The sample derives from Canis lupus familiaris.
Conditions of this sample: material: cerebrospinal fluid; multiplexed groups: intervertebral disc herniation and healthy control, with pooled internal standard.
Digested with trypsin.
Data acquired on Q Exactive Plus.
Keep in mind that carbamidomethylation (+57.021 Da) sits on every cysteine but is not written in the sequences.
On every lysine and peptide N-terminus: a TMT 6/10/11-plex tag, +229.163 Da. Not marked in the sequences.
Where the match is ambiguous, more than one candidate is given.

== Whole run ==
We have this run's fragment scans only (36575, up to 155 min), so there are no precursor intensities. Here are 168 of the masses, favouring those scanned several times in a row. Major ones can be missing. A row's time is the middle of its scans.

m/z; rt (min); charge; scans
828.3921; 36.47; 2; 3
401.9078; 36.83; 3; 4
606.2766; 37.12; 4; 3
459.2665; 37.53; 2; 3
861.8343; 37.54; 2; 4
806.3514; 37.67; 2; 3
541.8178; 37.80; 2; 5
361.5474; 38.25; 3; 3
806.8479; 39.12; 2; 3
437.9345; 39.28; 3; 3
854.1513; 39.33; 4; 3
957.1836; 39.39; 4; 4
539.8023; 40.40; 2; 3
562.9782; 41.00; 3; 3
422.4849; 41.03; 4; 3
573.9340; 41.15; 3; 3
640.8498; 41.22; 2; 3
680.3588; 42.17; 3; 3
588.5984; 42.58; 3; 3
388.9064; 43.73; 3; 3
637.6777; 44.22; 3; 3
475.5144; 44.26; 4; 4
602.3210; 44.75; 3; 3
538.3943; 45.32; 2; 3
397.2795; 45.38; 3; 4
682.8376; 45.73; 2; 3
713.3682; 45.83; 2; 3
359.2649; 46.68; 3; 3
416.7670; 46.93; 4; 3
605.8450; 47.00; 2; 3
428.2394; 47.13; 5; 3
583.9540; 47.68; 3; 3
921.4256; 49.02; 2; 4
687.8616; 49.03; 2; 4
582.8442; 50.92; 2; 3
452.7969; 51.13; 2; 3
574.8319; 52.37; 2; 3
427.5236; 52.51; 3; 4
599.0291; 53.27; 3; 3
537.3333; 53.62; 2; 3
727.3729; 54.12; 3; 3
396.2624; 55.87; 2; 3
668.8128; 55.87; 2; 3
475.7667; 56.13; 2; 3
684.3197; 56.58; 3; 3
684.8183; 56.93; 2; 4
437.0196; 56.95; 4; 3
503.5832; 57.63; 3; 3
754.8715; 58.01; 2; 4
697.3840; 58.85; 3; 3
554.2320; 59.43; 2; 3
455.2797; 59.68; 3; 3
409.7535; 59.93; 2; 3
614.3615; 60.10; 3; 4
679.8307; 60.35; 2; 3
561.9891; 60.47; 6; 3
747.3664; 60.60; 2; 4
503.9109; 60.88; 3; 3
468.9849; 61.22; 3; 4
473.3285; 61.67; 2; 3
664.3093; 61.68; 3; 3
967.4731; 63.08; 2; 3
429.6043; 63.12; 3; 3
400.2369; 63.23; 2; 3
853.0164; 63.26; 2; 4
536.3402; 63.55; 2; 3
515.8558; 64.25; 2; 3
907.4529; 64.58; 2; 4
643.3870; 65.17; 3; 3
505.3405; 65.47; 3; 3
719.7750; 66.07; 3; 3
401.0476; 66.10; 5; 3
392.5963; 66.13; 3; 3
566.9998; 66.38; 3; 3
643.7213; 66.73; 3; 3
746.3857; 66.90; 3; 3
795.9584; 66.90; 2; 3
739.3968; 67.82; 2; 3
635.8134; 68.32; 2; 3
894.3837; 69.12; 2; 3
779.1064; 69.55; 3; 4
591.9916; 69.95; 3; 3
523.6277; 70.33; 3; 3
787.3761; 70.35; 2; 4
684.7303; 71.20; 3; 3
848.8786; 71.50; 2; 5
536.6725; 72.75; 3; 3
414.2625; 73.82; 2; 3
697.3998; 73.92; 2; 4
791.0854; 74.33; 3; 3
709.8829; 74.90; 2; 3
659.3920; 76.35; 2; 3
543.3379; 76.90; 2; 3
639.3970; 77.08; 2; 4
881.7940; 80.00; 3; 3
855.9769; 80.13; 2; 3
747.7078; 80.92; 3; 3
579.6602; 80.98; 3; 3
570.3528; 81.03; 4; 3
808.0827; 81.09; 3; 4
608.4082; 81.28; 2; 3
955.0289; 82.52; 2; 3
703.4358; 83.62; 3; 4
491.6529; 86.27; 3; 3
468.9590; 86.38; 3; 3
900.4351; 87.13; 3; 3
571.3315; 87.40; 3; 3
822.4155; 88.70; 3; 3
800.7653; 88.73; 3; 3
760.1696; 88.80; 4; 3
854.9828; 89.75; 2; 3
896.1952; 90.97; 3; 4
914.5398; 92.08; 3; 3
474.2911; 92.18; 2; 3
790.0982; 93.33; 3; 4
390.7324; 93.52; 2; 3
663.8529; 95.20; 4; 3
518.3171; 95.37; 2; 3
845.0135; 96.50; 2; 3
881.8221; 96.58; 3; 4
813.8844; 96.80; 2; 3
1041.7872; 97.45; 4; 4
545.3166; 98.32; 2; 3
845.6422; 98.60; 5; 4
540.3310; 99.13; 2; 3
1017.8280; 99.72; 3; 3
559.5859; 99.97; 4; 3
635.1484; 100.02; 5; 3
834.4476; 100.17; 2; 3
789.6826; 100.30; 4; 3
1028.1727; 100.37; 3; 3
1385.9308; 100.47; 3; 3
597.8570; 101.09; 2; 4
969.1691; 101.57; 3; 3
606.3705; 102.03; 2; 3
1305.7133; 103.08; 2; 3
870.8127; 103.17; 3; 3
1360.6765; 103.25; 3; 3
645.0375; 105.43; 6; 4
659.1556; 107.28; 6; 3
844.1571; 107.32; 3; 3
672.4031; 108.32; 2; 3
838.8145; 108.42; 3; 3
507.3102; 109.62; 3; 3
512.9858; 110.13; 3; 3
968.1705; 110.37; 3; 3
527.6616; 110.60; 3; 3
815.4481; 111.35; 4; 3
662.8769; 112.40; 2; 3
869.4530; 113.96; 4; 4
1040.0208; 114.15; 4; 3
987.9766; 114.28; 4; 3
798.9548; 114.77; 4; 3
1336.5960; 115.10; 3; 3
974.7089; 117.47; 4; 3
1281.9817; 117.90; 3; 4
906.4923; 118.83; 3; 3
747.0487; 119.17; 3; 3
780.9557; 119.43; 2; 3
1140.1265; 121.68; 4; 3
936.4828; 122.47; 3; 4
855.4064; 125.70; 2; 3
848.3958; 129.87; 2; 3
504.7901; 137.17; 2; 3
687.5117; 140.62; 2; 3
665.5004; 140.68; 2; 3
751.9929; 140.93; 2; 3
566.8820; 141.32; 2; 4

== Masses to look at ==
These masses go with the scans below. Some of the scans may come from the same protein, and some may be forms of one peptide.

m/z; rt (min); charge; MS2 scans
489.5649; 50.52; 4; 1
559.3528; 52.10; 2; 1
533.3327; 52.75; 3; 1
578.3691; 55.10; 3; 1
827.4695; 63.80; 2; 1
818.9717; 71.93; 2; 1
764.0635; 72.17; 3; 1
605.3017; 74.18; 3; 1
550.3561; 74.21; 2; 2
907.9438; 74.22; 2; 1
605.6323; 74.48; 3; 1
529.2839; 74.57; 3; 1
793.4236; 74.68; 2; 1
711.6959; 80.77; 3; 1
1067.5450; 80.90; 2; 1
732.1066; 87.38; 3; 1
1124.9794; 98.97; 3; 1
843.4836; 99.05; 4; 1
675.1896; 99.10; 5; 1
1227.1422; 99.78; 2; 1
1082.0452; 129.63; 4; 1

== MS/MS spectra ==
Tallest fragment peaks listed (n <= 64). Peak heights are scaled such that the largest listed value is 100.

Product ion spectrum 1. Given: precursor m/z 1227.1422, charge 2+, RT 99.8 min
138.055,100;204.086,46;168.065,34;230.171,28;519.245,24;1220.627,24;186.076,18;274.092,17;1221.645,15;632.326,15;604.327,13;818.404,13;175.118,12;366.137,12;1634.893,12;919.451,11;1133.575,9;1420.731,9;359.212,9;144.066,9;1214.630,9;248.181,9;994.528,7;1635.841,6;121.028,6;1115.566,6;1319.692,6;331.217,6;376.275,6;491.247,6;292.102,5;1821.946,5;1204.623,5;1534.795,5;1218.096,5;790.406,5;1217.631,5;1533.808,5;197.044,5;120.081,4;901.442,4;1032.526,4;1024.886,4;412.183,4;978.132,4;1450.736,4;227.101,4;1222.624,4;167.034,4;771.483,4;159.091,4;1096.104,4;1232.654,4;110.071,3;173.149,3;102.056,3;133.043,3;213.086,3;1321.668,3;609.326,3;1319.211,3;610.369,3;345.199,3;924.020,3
Peak labels: 175.118 is y1 +R; 609.326 is y5; 994.528 is y9; 1220.627 is y11 +PE; 1319.692 is y12 +V; 1420.731 is y13 +T; 1533.808 is y14 +I; 1634.893 is y15 +T; 359.212 is b1 +E; 519.245 is b2 +C; 632.326 is b3 +I; 818.404 is b4 +W; 919.451 is b5 +T; 1032.526 is b6 +I; 1133.575 is b7 +T; 1232.654 is b8 +V; 901.442 is b5-H2O; 1115.566 is b7-H2O; 1214.630 is b8-H2O; 331.217 is a1; 491.247 is a2; 604.327 is a3; 790.406 is a4; 1217.631 is prec-H2O^2; 412.183 is int. PEGQ; 102.056 is imm(E); 120.081 is imm(F); 133.043 is imm(C(cam)); 159.091 is imm(W); 230.171 is cleaved tag
Peptide candidates:
1) ECIWTITVPEGQTVSLSFR with an M+1 precursor (0.99)
Protein: Procollagen C-endopeptidase enhancer (PCOLCE, A0A8C0YXT5)

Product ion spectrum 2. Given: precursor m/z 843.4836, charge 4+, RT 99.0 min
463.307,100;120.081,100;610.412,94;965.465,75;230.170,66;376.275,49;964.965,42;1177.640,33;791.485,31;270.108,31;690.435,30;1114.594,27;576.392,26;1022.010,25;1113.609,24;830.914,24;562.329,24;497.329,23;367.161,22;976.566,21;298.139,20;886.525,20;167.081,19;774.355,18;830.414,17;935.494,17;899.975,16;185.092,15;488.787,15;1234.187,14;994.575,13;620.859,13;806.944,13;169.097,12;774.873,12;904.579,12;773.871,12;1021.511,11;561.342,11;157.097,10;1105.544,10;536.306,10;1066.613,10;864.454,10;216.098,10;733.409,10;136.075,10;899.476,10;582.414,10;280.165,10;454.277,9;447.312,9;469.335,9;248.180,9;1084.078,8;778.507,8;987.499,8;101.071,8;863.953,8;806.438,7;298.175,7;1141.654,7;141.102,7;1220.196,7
Peak labels: 376.275 is y1 +K; 463.307 is y2 +S; 576.392 is y3 +L; 690.435 is y4 +N; 791.485 is y5 +T; 904.579 is y6 +L; 497.329 is b3 +GPI; 610.412 is b4 +L; 778.507 is b6 +PA; 994.575 is b8 +ES; 1141.654 is b9 +F; 886.525 is b14^2; 1113.609 is b18^2; 1177.640 is b19^2 +Q; 1234.187 is b20^2 +I; 976.566 is b8-H2O; 469.335 is a3; 582.414 is a4; 141.102 is int. PA-CO; 169.097 is int. PA; 216.098 is int. TN; 298.139 is int. PAE; 101.071 is imm(Q); 120.081 is imm(F); 136.075 is imm(Y); 230.170 is cleaved tag
Peptide candidates:
1) GPILPAESFVVLYRPNQDQILTNLSK (0.99)
Protein: Procollagen C-endopeptidase enhancer (PCOLCE, A0A8C0YXT5)

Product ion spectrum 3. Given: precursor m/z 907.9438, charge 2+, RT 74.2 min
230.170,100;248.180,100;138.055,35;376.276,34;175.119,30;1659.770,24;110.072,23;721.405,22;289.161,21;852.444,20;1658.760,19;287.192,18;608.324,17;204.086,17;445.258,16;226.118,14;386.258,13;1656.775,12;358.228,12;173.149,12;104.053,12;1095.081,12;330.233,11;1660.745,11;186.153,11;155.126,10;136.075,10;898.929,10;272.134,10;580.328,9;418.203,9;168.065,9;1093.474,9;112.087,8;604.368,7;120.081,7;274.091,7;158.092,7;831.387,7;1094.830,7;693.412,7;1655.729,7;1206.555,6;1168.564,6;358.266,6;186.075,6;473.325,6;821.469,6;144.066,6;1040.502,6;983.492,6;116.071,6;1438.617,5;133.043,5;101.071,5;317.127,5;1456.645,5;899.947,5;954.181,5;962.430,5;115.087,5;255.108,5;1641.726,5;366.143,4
Peak labels: 175.119 is y1 +R; 289.161 is y2 +N; 418.203 is y3 +E; 831.387 is y7; 962.430 is y8 +M; 1093.474 is y9 +M; 1206.555 is y10 +L; 1456.645 is y12 +SY; 287.192 is b1 +G; 358.228 is b2 +A; 445.258 is b3 +S; 608.324 is b4 +Y; 721.405 is b5 +L; 852.444 is b6 +M; 983.492 is b7 +M; 1040.502 is b8 +G; 1168.564 is b9 +Q; 158.092 is y1-NH3; 272.134 is y2-NH3; 330.233 is a2; 580.328 is a4; 693.412 is a5; 898.929 is prec-NH3^2; 317.127 is int. MGQ; 101.071 is imm(Q); 104.053 is imm(M); 112.087 is imm(R-NH3); 136.075 is imm(Y); 230.170 is cleaved tag
Peptide candidates:
1) GASYLMMGQVEENR with an M+1 precursor (0.99)
Protein: Procollagen C-endopeptidase enhancer (PCOLCE, A0A8C0YXT5)

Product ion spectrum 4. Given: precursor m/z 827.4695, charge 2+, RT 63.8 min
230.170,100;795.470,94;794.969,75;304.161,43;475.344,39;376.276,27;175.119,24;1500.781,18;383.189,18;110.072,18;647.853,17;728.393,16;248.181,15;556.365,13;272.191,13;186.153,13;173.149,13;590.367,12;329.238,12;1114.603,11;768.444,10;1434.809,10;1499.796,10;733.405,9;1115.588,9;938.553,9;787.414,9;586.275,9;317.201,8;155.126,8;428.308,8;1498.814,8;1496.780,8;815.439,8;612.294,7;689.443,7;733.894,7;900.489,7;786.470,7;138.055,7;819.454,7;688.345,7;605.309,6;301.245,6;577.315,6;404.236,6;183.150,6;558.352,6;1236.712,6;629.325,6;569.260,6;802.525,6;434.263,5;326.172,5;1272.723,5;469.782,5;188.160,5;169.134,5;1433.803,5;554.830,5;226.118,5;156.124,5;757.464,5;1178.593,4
Peak labels: 376.276 is y1 +K; 475.344 is y2 +V; 590.367 is y3 +D; 689.443 is y4 +V; 802.525 is y5 +I; 317.201 is b1 +S; 404.236 is b2 +S; 605.309 is b4 +SN; 1178.593 is b9; 688.345 is b5-CH4SO; 787.414 is b6-CH4SO; 577.315 is a4; 794.969 is prec-CH4SO^2; 230.170 is cleaved tag; 795.470 is prec-CH4SO^2 isotope
Peptide candidates:
1) SSSNM(ox)VIVDVK with an M+1 precursor (0.90)
Protein: Pregnancy zone protein-like (LOC611458, A0A8C0NZB9)

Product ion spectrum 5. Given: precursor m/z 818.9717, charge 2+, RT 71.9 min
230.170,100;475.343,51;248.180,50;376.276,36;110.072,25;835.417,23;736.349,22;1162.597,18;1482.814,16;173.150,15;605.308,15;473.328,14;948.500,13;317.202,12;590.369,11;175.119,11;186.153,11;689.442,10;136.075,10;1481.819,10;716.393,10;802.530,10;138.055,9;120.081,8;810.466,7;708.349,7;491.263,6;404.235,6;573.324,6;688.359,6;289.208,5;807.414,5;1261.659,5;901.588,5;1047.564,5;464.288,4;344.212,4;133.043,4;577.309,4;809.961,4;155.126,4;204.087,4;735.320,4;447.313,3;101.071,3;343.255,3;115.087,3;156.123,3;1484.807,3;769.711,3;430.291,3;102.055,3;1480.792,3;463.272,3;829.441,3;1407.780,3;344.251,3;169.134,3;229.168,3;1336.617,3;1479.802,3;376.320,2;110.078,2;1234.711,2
Peak labels: 376.276 is y1 +K; 475.343 is y2 +V; 590.369 is y3 +D; 689.442 is y4 +V; 802.530 is y5 +I; 901.588 is y6 +V; 317.202 is b1 +S; 404.235 is b2 +S; 491.263 is b3 +S; 605.308 is b4 +N; 736.349 is b5 +M; 835.417 is b6 +V; 948.500 is b7 +I; 1047.564 is b8 +V; 1162.597 is b9 +D; 1261.659 is b10 +V; 289.208 is a1; 463.272 is a3; 577.309 is a4; 708.349 is a5; 809.961 is prec-H2O^2; 810.466 is prec-NH3^2; 230.170 is cleaved tag
Peptide candidates:
1) SSSNMVIVDVK (0.99)
Protein: Pregnancy zone protein-like (LOC611458, A0A8C0NZB9)

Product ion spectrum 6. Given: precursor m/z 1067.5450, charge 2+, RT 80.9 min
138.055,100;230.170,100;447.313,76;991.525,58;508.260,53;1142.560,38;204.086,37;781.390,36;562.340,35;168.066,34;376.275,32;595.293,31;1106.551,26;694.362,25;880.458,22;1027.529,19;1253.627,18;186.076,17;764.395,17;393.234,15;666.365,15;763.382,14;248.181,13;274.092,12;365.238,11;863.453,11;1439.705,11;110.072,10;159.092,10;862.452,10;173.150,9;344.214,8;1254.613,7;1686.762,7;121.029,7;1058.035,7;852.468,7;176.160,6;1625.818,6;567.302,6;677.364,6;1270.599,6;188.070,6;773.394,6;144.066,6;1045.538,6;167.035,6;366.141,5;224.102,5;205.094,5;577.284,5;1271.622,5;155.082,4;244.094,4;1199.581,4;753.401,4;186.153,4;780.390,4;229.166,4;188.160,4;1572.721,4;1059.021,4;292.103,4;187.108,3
Peak labels: 376.275 is y1 +K; 447.313 is y2 +A; 562.340 is y3 +D; 677.364 is y4 +D; 764.395 is y5 +S; 863.453 is y6 +V; 991.525 is y8 +GA; 1106.551 is y9 +N(deam); 1253.627 is y10 +F; 1439.705 is y12 +SV; 1625.818 is y14 +SV; 393.234 is b1 +Y; 508.260 is b2 +D; 595.293 is b3 +S; 694.362 is b4 +V; 781.390 is b5 +S; 880.458 is b6 +V; 1027.529 is b7 +F; 1142.560 is b8 +N(deam); 1199.581 is b9 +G; 1270.599 is b10 +A; 1686.762 is b14; 577.284 is b3-H2O; 763.382 is b5-H2O; 862.452 is b6-H2O; 365.238 is a1; 567.302 is a3; 666.365 is a4; 753.401 is a5; 852.468 is a6; 1058.035 is prec-H2O^2; 187.108 is int. SV; 244.094 is int. N(deam)GA; 230.170 is cleaved tag
Peptide candidates:
1) YDSVSVFN(deam)GAVSDDAK with an M+1 precursor (0.90)
Protein: Procollagen C-endopeptidase enhancer (PCOLCE, A0A8C0YXT5)

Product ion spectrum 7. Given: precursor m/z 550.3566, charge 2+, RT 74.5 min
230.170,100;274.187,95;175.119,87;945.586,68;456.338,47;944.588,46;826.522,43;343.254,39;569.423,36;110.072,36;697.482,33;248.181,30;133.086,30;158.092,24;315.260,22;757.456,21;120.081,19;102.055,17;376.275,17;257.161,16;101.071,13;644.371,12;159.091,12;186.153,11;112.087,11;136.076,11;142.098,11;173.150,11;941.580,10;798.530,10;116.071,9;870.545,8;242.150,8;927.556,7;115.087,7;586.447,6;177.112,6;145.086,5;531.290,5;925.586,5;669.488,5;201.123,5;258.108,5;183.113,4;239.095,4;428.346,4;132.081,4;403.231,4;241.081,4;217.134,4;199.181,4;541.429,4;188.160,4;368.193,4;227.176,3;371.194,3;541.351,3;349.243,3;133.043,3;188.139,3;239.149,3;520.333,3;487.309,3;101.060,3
Peak labels: 175.119 is y1 +R; 274.187 is y2 +V; 403.231 is y3 +E; 531.290 is y4 +Q; 644.371 is y5 +L; 757.456 is y6 +L; 343.254 is b1 +L; 456.338 is b2 +L; 569.423 is b3 +L; 697.482 is b4 +Q; 826.522 is b5 +E; 925.586 is b6 +V; 158.092 is y1-NH3; 257.161 is y2-NH3; 315.260 is a1; 428.346 is a2; 541.429 is a3; 669.488 is a4; 798.530 is a5; 541.351 is prec-H2O^2; 199.181 is int. LL-CO; 227.176 is int. LL; 242.150 is int. LQ; 258.108 is int. QE; 371.194 is int. LQE; 101.071 is imm(Q); 102.055 is imm(E); 112.087 is imm(R-NH3); 230.170 is cleaved tag
Peptide candidates:
1) LLLQEVR (0.99)
Protein: Pregnancy zone protein-like (LOC611458, A0A8C0NZB9)

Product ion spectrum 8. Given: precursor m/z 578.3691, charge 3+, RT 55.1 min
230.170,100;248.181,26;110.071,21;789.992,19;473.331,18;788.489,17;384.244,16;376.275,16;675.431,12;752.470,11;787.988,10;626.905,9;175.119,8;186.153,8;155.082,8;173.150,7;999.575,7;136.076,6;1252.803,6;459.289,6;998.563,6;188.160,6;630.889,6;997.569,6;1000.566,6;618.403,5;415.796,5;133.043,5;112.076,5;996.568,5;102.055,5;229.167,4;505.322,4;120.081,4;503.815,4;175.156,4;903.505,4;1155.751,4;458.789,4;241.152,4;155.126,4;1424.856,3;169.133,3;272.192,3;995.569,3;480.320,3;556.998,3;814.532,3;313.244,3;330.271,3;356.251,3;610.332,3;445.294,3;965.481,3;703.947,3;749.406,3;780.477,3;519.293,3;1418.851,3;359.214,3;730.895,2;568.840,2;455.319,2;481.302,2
Peak labels: 376.275 is y1 +K; 473.331 is y2 +P; 415.796 is y3^2 +K; 480.320 is y4^2 +E; 1155.751 is y6 +PV; 1252.803 is y7 +P; 626.905 is y7^2; 675.431 is y8^2 +P; 703.947 is y9^2 +G; 384.244 is b2 +PG; 481.302 is b3 +P; 903.505 is b7; 630.889 is b8^2 +K; 455.319 is y2-H2O; 356.251 is a2; 780.477 is int. PPVEK; 102.055 is imm(E); 230.170 is cleaved tag
Peptide candidates:
1) PGPPPVEKPK (0.99)
Protein: Procollagen C-endopeptidase enhancer (PCOLCE, A0A8C0YXT5)

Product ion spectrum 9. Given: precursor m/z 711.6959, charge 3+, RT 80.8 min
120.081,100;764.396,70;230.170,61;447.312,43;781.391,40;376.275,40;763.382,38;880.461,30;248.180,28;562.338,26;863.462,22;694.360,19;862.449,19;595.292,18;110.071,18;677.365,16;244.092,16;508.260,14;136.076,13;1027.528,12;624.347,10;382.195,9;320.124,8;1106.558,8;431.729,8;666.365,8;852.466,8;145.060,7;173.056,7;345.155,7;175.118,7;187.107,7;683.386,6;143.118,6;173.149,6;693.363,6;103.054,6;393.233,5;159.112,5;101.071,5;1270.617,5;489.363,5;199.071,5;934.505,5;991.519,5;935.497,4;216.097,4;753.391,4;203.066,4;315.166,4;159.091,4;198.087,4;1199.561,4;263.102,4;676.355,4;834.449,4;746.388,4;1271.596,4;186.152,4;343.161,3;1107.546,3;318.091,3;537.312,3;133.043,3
Peak labels: 376.275 is y1 +K; 447.312 is y2 +A; 562.338 is y3 +D; 677.365 is y4 +D; 764.396 is y5 +S; 863.462 is y6 +V; 934.505 is y7 +A; 991.519 is y8 +G; 1106.558 is y9 +N(deam); 393.233 is b1 +Y; 508.260 is b2 +D; 595.292 is b3 +S; 694.360 is b4 +V; 781.391 is b5 +S; 880.461 is b6 +V; 1027.528 is b7 +F; 1270.617 is b10 +N(deam)GA; 746.388 is y5-H2O; 676.355 is b4-H2O; 763.382 is b5-H2O; 862.449 is b6-H2O; 666.365 is a4; 852.466 is a6; 145.060 is int. N(deam)G-CO; 159.112 is int. SV-CO; 173.056 is int. N(deam)G; 187.107 is int. SV; 203.066 is int. DS; 244.092 is int. N(deam)GA; 263.102 is int. FN(deam); 315.166 is int. GAVS; 318.091 is int. SDD; 320.124 is int. FN(deam)G; 343.161 is int. N(deam)GAV; 120.081 is imm(F); 136.076 is imm(Y); 230.170 is cleaved tag
Peptide candidates:
1) YDSVSVFN(deam)GAVSDDAK (0.99)
Protein: Procollagen C-endopeptidase enhancer (PCOLCE, A0A8C0YXT5)

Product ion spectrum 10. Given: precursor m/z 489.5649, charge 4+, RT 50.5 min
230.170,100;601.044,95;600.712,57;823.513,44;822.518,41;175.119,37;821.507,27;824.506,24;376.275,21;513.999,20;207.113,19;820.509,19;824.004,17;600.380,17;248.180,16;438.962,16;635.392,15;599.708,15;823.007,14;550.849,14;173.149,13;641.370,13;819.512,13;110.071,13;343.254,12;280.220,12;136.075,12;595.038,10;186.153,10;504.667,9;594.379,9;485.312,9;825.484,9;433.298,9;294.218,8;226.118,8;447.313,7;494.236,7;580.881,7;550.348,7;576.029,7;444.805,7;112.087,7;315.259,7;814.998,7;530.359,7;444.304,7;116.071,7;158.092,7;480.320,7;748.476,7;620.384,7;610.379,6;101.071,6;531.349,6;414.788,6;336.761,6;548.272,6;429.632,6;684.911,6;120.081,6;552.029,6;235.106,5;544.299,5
Peak labels: 175.119 is y1 +R; 641.370 is y5; 684.911 is y9^2; 294.218 is b1^2 +K; 414.788 is b3^2 +LQ; 438.962 is b5^3 +EK; 513.999 is b7^3 +PQ; 594.379 is b9^3 +IQ; 158.092 is y1-NH3; 485.312 is prec-NH3^4; 101.071 is imm(Q); 112.087 is imm(R-NH3); 230.170 is cleaved tag
Peptide candidates:
1) KLQEKPQIQR (0.90)
Protein: Pregnancy zone protein-like (LOC611458, A0A8C0NZB9)

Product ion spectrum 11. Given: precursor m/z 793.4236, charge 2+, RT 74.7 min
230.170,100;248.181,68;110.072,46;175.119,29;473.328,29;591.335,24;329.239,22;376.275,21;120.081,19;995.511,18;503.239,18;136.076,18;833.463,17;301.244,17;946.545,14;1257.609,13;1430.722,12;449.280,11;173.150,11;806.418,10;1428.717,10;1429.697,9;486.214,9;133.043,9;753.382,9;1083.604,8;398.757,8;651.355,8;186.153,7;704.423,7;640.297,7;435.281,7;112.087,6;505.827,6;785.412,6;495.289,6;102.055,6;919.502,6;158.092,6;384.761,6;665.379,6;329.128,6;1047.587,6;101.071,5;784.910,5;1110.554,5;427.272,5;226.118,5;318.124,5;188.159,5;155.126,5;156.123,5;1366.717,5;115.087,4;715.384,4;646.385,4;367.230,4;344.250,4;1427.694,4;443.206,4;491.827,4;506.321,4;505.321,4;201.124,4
Peak labels: 175.119 is y1 +R; 503.239 is y4 +PAC; 640.297 is y5 +H; 753.382 is y6 +L; 995.511 is y8 +LE; 1257.609 is y10 +FD; 329.239 is b1 +V; 591.335 is b3 +FD; 704.423 is b4 +L; 833.463 is b5 +E; 946.545 is b6 +L; 1083.604 is b7 +H; 158.092 is y1-NH3; 318.124 is y2-NH3; 486.214 is y4-NH3; 301.244 is a1; 784.910 is prec-NH3^2; 329.128 is int. PAC; 102.055 is imm(E); 110.072 is imm(H); 112.087 is imm(R-NH3); 120.081 is imm(F); 133.043 is imm(C(cam)); 230.170 is cleaved tag; 785.412 is prec-NH3^2 isotope
Peptide candidates:
1) VFDLELHPACR (0.99)
Protein: Procollagen C-endopeptidase enhancer (PCOLCE, A0A8C0YXT5)

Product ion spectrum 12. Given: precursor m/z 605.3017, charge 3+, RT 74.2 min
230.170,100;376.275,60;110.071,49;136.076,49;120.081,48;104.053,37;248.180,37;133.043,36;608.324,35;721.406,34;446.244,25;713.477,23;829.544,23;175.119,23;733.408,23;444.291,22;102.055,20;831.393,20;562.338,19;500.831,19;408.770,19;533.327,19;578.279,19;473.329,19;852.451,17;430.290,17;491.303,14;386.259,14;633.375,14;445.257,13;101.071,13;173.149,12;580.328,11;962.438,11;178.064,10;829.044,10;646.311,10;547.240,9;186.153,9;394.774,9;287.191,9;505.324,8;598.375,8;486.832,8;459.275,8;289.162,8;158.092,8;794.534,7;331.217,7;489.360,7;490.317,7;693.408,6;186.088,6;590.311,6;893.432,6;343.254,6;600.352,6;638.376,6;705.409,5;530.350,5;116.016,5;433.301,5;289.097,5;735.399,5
Peak labels: 175.119 is y1 +R; 289.162 is y2 +N; 547.240 is y4 +EE; 646.311 is y5 +V; 831.393 is y7 +GQ; 962.438 is y8 +M; 287.191 is b1 +G; 445.257 is b3 +AS; 608.324 is b4 +Y; 721.406 is b5 +L; 852.451 is b6 +M; 158.092 is y1-NH3; 590.311 is b4-H2O; 580.328 is a4; 693.408 is a5; 101.071 is imm(Q); 102.055 is imm(E); 104.053 is imm(M); 136.076 is imm(Y); 230.170 is cleaved tag
Peptide candidates:
1) GASYLMMGQVEENR (0.90)
Protein: Procollagen C-endopeptidase enhancer (PCOLCE, A0A8C0YXT5)
Likely also present: GVFAECCQAADK, 3+, precursor 605.30. Ions: 376.275 is y1; 386.259 is b2; 491.303 is y2; 533.327 is b3; 562.338 is y3; 633.375 is y4; 733.408 is b5; 893.432 is b6

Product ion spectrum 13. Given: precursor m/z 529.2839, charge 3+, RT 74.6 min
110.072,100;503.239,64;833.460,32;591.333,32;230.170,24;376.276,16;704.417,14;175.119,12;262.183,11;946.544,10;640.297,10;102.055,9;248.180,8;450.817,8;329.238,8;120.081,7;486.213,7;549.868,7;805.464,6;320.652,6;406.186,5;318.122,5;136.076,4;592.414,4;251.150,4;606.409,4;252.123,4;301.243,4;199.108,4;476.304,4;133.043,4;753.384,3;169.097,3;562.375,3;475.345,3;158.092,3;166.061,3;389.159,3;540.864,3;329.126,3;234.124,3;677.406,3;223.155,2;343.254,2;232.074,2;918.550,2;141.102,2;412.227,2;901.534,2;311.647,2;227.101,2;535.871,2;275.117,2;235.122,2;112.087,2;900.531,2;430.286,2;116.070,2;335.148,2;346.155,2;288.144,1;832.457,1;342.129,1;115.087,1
The same neutral mass as scan 11, at another charge and at about the same time. Recurring here: scan 11's b3, b4, b5, b6, y1, y4, y5 and y6.
Peak labels: 175.119 is y1 +R; 335.148 is y2 +C; 406.186 is y3 +A; 503.239 is y4 +P; 252.123 is y4^2; 640.297 is y5 +H; 320.652 is y5^2; 753.384 is y6 +L; 329.238 is b1 +V; 476.304 is b2 +F; 591.333 is b3 +D; 704.417 is b4 +L; 833.460 is b5 +E; 946.544 is b6 +L; 158.092 is y1-NH3; 318.122 is y2-NH3; 389.159 is y3-NH3; 486.213 is y4-NH3; 301.243 is a1; 805.464 is a5; 918.550 is a6; 141.102 is int. PA-CO; 169.097 is int. PA; 223.155 is int. LH-CO; 232.074 is int. AC; 251.150 is int. LH; 329.126 is int. PAC; 102.055 is imm(E); 110.072 is imm(H); 112.087 is imm(R-NH3); 120.081 is imm(F); 133.043 is imm(C(cam)); 230.170 is cleaved tag
Peptide candidates:
1) VFDLELHPACR (0.99)
Protein: Procollagen C-endopeptidase enhancer (PCOLCE, A0A8C0YXT5)

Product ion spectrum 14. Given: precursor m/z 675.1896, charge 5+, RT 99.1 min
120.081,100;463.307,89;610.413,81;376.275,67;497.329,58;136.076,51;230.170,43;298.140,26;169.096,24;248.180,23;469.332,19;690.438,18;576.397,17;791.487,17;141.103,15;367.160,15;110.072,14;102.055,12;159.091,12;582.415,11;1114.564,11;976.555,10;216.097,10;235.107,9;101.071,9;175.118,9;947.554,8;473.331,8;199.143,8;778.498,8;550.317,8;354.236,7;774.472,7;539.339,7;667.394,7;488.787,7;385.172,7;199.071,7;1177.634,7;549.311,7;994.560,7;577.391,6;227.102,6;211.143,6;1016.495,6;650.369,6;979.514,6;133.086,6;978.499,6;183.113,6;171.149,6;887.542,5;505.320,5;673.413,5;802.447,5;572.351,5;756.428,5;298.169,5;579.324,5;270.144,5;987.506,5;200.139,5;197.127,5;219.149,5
Peak labels: 376.275 is y1 +K; 463.307 is y2 +S; 576.397 is y3 +L; 690.438 is y4 +N; 791.487 is y5 +T; 497.329 is b3 +GPI; 610.413 is b4 +L; 778.498 is b6 +PA; 994.560 is b8 +ES; 1177.634 is b19^2; 673.413 is y4-NH3; 887.542 is y6-NH3; 976.555 is b8-H2O; 469.332 is a3; 582.415 is a4; 141.103 is int. PA-CO; 169.096 is int. PA; 171.149 is int. VV-CO; 199.143 is int. VV; 211.143 is int. PI; 216.097 is int. TN; 235.107 is int. SF; 298.140 is int. PAE; 385.172 is int. PAES; 101.071 is imm(Q); 102.055 is imm(E); 120.081 is imm(F); 136.076 is imm(Y); 230.170 is cleaved tag
Peptide candidates:
1) GPILPAESFVVLYRPNQDQILTNLSK with an M+1 precursor (0.90)
Protein: Procollagen C-endopeptidase enhancer (PCOLCE, A0A8C0YXT5)

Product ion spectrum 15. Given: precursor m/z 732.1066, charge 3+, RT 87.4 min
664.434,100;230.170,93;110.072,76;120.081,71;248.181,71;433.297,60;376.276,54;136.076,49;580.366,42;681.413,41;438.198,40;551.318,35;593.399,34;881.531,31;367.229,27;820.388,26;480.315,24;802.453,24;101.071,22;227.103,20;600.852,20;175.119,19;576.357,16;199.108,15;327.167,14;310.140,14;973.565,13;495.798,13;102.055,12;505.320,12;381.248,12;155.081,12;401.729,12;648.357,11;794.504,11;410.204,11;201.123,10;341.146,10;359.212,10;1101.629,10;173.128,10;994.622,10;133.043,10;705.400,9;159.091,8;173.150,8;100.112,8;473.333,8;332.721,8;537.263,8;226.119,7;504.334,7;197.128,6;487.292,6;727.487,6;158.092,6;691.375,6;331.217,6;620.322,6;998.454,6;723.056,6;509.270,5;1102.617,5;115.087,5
Peak labels: 376.276 is y1 +K; 433.297 is y2 +G; 580.366 is y3 +F; 681.413 is y4 +T; 794.504 is y5 +L; 881.531 is y6 +S; 994.622 is y7 +I; 367.229 is b1 +H; 480.315 is b2 +I; 593.399 is b3 +I; 664.434 is b4 +A; 332.721 is b4^2; 381.248 is b5^2 +P; 973.565 is b7 +PD; 487.292 is b7^2; 1101.629 is b8 +Q; 551.318 is b8^2; 600.852 is b9^2 +V; 173.128 is int. IS-CO; 201.123 is int. IS; 310.140 is int. PPD; 341.146 is int. PDQ; 438.198 is int. PPDQ; 101.071 is imm(Q); 110.072 is imm(H); 120.081 is imm(F); 230.170 is cleaved tag
Peptide candidates:
1) HIIAPPDQVISLTFGK (0.99)
Protein: Procollagen C-endopeptidase enhancer (PCOLCE, A0A8C0YXT5)

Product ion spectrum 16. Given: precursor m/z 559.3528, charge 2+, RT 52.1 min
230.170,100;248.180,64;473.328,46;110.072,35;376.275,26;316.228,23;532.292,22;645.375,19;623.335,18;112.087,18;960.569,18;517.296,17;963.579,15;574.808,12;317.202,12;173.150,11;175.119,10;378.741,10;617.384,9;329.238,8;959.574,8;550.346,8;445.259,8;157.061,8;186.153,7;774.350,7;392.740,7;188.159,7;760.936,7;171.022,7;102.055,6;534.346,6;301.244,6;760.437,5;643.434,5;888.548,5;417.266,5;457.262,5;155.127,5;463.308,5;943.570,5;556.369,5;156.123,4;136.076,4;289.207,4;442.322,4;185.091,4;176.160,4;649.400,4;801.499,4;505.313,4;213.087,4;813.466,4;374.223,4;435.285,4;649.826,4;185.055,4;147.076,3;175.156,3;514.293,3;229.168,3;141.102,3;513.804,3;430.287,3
Peak labels: 376.275 is y1 +K; 473.328 is y2 +P; 801.499 is y6; 317.202 is b1 +S; 374.223 is b2 +G; 445.259 is b3 +A; 532.292 is b4 +S; 645.375 is b5 +L; 392.740 is y6-NH3^2; 289.207 is a1; 417.266 is a3; 617.384 is a5; 550.346 is prec-H2O^2; 230.170 is cleaved tag
Peptide candidates:
1) SGASLPK (0.98)
Protein: Procollagen C-endopeptidase enhancer (PCOLCE, A0A8C0YXT5)

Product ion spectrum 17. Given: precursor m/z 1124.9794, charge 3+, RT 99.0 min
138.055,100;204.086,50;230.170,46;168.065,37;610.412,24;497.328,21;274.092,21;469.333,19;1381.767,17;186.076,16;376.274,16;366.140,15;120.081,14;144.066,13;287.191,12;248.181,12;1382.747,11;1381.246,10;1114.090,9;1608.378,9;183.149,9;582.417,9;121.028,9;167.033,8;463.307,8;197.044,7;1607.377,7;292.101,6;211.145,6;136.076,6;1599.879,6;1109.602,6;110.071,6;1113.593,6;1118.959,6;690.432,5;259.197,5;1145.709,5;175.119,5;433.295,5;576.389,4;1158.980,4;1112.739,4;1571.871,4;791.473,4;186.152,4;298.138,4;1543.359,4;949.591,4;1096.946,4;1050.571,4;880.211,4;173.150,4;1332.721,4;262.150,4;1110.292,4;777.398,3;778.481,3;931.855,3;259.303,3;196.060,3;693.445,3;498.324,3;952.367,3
Peak labels: 376.274 is y1 +K; 463.307 is y2 +S; 576.389 is y3 +L; 690.432 is y4 +N; 791.473 is y5 +T; 1145.709 is y8 +QIL; 1599.879 is y12; 1332.721 is y21^2; 1381.246 is y22^2 +P; 287.191 is b1 +G; 497.328 is b3 +PI; 610.412 is b4 +L; 1113.593 is b18^2; 259.197 is a1; 469.333 is a3; 582.417 is a4; 298.138 is int. PAE; 120.081 is imm(F); 136.076 is imm(Y); 230.170 is cleaved tag; 1114.090 is b18^2 isotope
Peptide candidates:
1) GPILPAESFVVLYRPNQDQILTNLSK with an M+2 precursor (0.90)
Protein: Procollagen C-endopeptidase enhancer (PCOLCE, A0A8C0YXT5)

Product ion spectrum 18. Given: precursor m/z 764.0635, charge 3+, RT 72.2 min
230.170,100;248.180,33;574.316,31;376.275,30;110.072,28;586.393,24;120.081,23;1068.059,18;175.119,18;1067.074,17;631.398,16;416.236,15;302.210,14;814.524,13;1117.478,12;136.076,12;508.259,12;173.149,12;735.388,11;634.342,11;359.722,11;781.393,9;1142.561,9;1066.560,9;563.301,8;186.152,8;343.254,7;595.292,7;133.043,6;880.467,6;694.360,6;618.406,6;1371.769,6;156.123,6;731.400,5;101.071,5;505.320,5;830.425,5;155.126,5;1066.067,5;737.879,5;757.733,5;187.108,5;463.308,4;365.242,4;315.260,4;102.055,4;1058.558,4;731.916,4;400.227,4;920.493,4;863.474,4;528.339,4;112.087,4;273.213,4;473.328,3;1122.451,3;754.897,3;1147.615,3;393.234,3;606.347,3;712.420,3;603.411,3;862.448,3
Peak labels: 175.119 is y1 +R; 603.411 is y3 +AK; 302.210 is y3^2; 359.722 is y4^2 +D; 920.493 is y6 +SD; 1147.615 is y9 +GAV; 574.316 is y9^2; 754.897 is y12^2 +VFN(deam); 393.234 is b1 +Y; 508.259 is b2 +D; 595.292 is b3 +S; 694.360 is b4 +V; 781.393 is b5 +S; 880.467 is b6 +V; 1142.561 is b8 +FN(deam); 586.393 is y3-NH3; 862.448 is b6-H2O; 365.242 is a1; 757.733 is prec-H2O^3; 112.087 is imm(R-NH3); 120.081 is imm(F); 136.076 is imm(Y); 230.170 is cleaved tag
Peptide candidates:
1) YDSVSVFN(deam)GAVSDDAKR with an M+1 precursor (0.90)
Protein: Procollagen C-endopeptidase enhancer (PCOLCE, A0A8C0YXT5)

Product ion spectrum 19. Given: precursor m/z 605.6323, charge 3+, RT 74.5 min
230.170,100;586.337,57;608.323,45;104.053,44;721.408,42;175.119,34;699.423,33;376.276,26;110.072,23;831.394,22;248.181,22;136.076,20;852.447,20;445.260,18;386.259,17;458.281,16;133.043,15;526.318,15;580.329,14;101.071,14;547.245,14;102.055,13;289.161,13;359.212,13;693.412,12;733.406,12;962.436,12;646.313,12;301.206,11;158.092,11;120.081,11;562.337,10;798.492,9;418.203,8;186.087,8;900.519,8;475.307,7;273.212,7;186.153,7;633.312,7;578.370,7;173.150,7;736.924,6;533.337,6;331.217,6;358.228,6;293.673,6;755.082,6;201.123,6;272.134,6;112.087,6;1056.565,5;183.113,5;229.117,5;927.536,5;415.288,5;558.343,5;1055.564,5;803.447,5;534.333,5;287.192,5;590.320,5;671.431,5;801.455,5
Peak labels: 175.119 is y1 +R; 289.161 is y2 +N; 418.203 is y3 +E; 547.245 is y4 +E; 646.313 is y5 +V; 831.394 is y7 +GQ; 962.436 is y8 +M; 287.192 is b1 +G; 358.228 is b2 +A; 445.260 is b3 +S; 608.323 is b4 +Y; 721.408 is b5 +L; 852.447 is b6 +M; 158.092 is y1-NH3; 272.134 is y2-NH3; 580.329 is a4; 693.412 is a5; 101.071 is imm(Q); 102.055 is imm(E); 104.053 is imm(M); 112.087 is imm(R-NH3); 136.076 is imm(Y); 230.170 is cleaved tag
Peptide candidates:
1) GASYLMMGQVEENR with an M+1 precursor (0.99)
Protein: Procollagen C-endopeptidase enhancer (PCOLCE, A0A8C0YXT5)

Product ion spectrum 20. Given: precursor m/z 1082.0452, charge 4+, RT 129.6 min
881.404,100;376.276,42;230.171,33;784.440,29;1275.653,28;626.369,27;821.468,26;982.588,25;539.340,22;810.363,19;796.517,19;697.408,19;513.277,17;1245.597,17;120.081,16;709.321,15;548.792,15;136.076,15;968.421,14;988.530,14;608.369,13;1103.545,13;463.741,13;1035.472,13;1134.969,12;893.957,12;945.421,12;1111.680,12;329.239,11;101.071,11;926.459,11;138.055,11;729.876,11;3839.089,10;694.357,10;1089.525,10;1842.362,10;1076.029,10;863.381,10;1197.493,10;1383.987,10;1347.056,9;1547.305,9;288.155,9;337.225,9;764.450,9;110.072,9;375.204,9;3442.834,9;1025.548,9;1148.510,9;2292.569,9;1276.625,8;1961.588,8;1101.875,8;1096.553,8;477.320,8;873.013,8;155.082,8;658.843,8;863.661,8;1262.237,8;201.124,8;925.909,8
Peak labels: 376.276 is y1 +K; 539.340 is y2 +Y; 626.369 is y3 +S; 697.408 is y4 +A; 784.440 is y5 +S; 988.530 is y7 +GF; 1103.545 is y8 +D; 1275.653 is y10 +TA; 1076.029 is y18^2; 709.321 is b4; 810.363 is b5 +T; 881.404 is b6 +A; 1035.472 is b8 +PG; 1245.597 is b10 +PI; 608.369 is y3-H2O; 863.381 is b6-H2O; 155.082 is int. PG; 201.124 is int. IS; 288.155 is int. ISS; 375.204 is int. VQF; 101.071 is imm(Q); 120.081 is imm(F); 136.076 is imm(Y); 230.171 is cleaved tag
Peptide candidates:
1) FCGDTAPGPISSEGNELLVQFVSDLSVTADGFSASYK with an M+1 precursor (0.85)
Protein: Procollagen C-endopeptidase enhancer (PCOLCE, A0A8C0YXT5)

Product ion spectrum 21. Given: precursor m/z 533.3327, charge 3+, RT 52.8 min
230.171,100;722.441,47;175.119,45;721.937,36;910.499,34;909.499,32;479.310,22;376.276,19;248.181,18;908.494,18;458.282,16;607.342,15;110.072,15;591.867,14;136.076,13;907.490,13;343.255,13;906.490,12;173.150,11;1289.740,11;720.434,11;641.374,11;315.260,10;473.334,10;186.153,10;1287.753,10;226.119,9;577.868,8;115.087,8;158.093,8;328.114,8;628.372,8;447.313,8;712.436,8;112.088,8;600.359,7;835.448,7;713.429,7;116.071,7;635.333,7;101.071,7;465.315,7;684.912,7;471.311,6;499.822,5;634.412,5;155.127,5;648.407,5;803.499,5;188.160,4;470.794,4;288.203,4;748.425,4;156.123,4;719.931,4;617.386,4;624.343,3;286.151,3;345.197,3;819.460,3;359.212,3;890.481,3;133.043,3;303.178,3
Peak labels: 175.119 is y1 +R; 303.178 is y2 +Q; 641.374 is y5 +PQI; 499.822 is y6^2 +K; 628.372 is y8^2 +QE; 343.255 is b1 +L; 471.311 is b2 +Q; 600.359 is b3 +E; 479.310 is b4^2 +K; 591.867 is b6^2 +PQ; 648.407 is b7^2 +I; 712.436 is b8^2 +Q; 158.093 is y1-NH3; 286.151 is y2-NH3; 624.343 is y5-NH3; 470.794 is b4-NH3^2; 315.260 is a1; 101.071 is imm(Q); 112.088 is imm(R-NH3); 230.171 is cleaved tag
Peptide candidates:
1) LQEKPQIQR (0.99)
Protein: Pregnancy zone protein-like (LOC611458, A0A8C0NZB9)

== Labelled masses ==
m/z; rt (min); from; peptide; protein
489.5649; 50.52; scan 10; KLQEKPQIQR; Pregnancy zone protein-like (A0A8C0NZB9)
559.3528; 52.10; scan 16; SGASLPK; PCOLCE
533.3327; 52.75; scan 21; LQEKPQIQR; Pregnancy zone protein-like (A0A8C0NZB9)
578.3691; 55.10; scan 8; PGPPPVEKPK; PCOLCE
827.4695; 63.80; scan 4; SSSNM(ox)VIVDVK with an M+1 precursor; Pregnancy zone protein-like (A0A8C0NZB9)
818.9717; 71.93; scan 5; SSSNMVIVDVK; Pregnancy zone protein-like (A0A8C0NZB9)
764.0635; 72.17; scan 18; YDSVSVFN(deam)GAVSDDAKR with an M+1 precursor; PCOLCE
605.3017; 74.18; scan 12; GASYLMMGQVEENR; PCOLCE
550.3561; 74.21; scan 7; LLLQEVR; Pregnancy zone protein-like (A0A8C0NZB9)
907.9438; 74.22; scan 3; GASYLMMGQVEENR with an M+1 precursor; PCOLCE
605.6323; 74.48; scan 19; GASYLMMGQVEENR with an M+1 precursor; PCOLCE
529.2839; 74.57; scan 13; VFDLELHPACR; PCOLCE
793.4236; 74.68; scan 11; VFDLELHPACR; PCOLCE
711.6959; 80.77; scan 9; YDSVSVFN(deam)GAVSDDAK; PCOLCE
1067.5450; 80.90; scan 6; YDSVSVFN(deam)GAVSDDAK with an M+1 precursor; PCOLCE
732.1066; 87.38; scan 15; HIIAPPDQVISLTFGK; PCOLCE
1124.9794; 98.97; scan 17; GPILPAESFVVLYRPNQDQILTNLSK with an M+2 precursor; PCOLCE
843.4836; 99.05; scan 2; GPILPAESFVVLYRPNQDQILTNLSK; PCOLCE
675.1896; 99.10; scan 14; GPILPAESFVVLYRPNQDQILTNLSK with an M+1 precursor; PCOLCE
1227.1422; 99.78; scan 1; ECIWTITVPEGQTVSLSFR with an M+1 precursor; PCOLCE
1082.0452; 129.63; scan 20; FCGDTAPGPISSEGNELLVQFVSDLSVTADGFSASYK with an M+1 precursor; PCOLCE

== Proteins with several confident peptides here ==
- Scans 1, 2, 3, 6, 8, 9, 11, 12, 13, 14, 15, 16, 17, 18, 19 and 20: 10 peptides of Procollagen C-endopeptidase enhancer (PCOLCE, A0A8C0YXT5). These scans cover residues 62-91, 214-229, 240-256, 260-296, 317-333 and 429-468 of its 483 residues.
- Scans 4, 5, 7, 10 and 21: 4 peptides of Pregnancy zone protein-like (LOC611458, A0A8C0NZB9). These scans cover residues 1299-1305, 1376-1386 and 1400-1409 of its 1478 residues.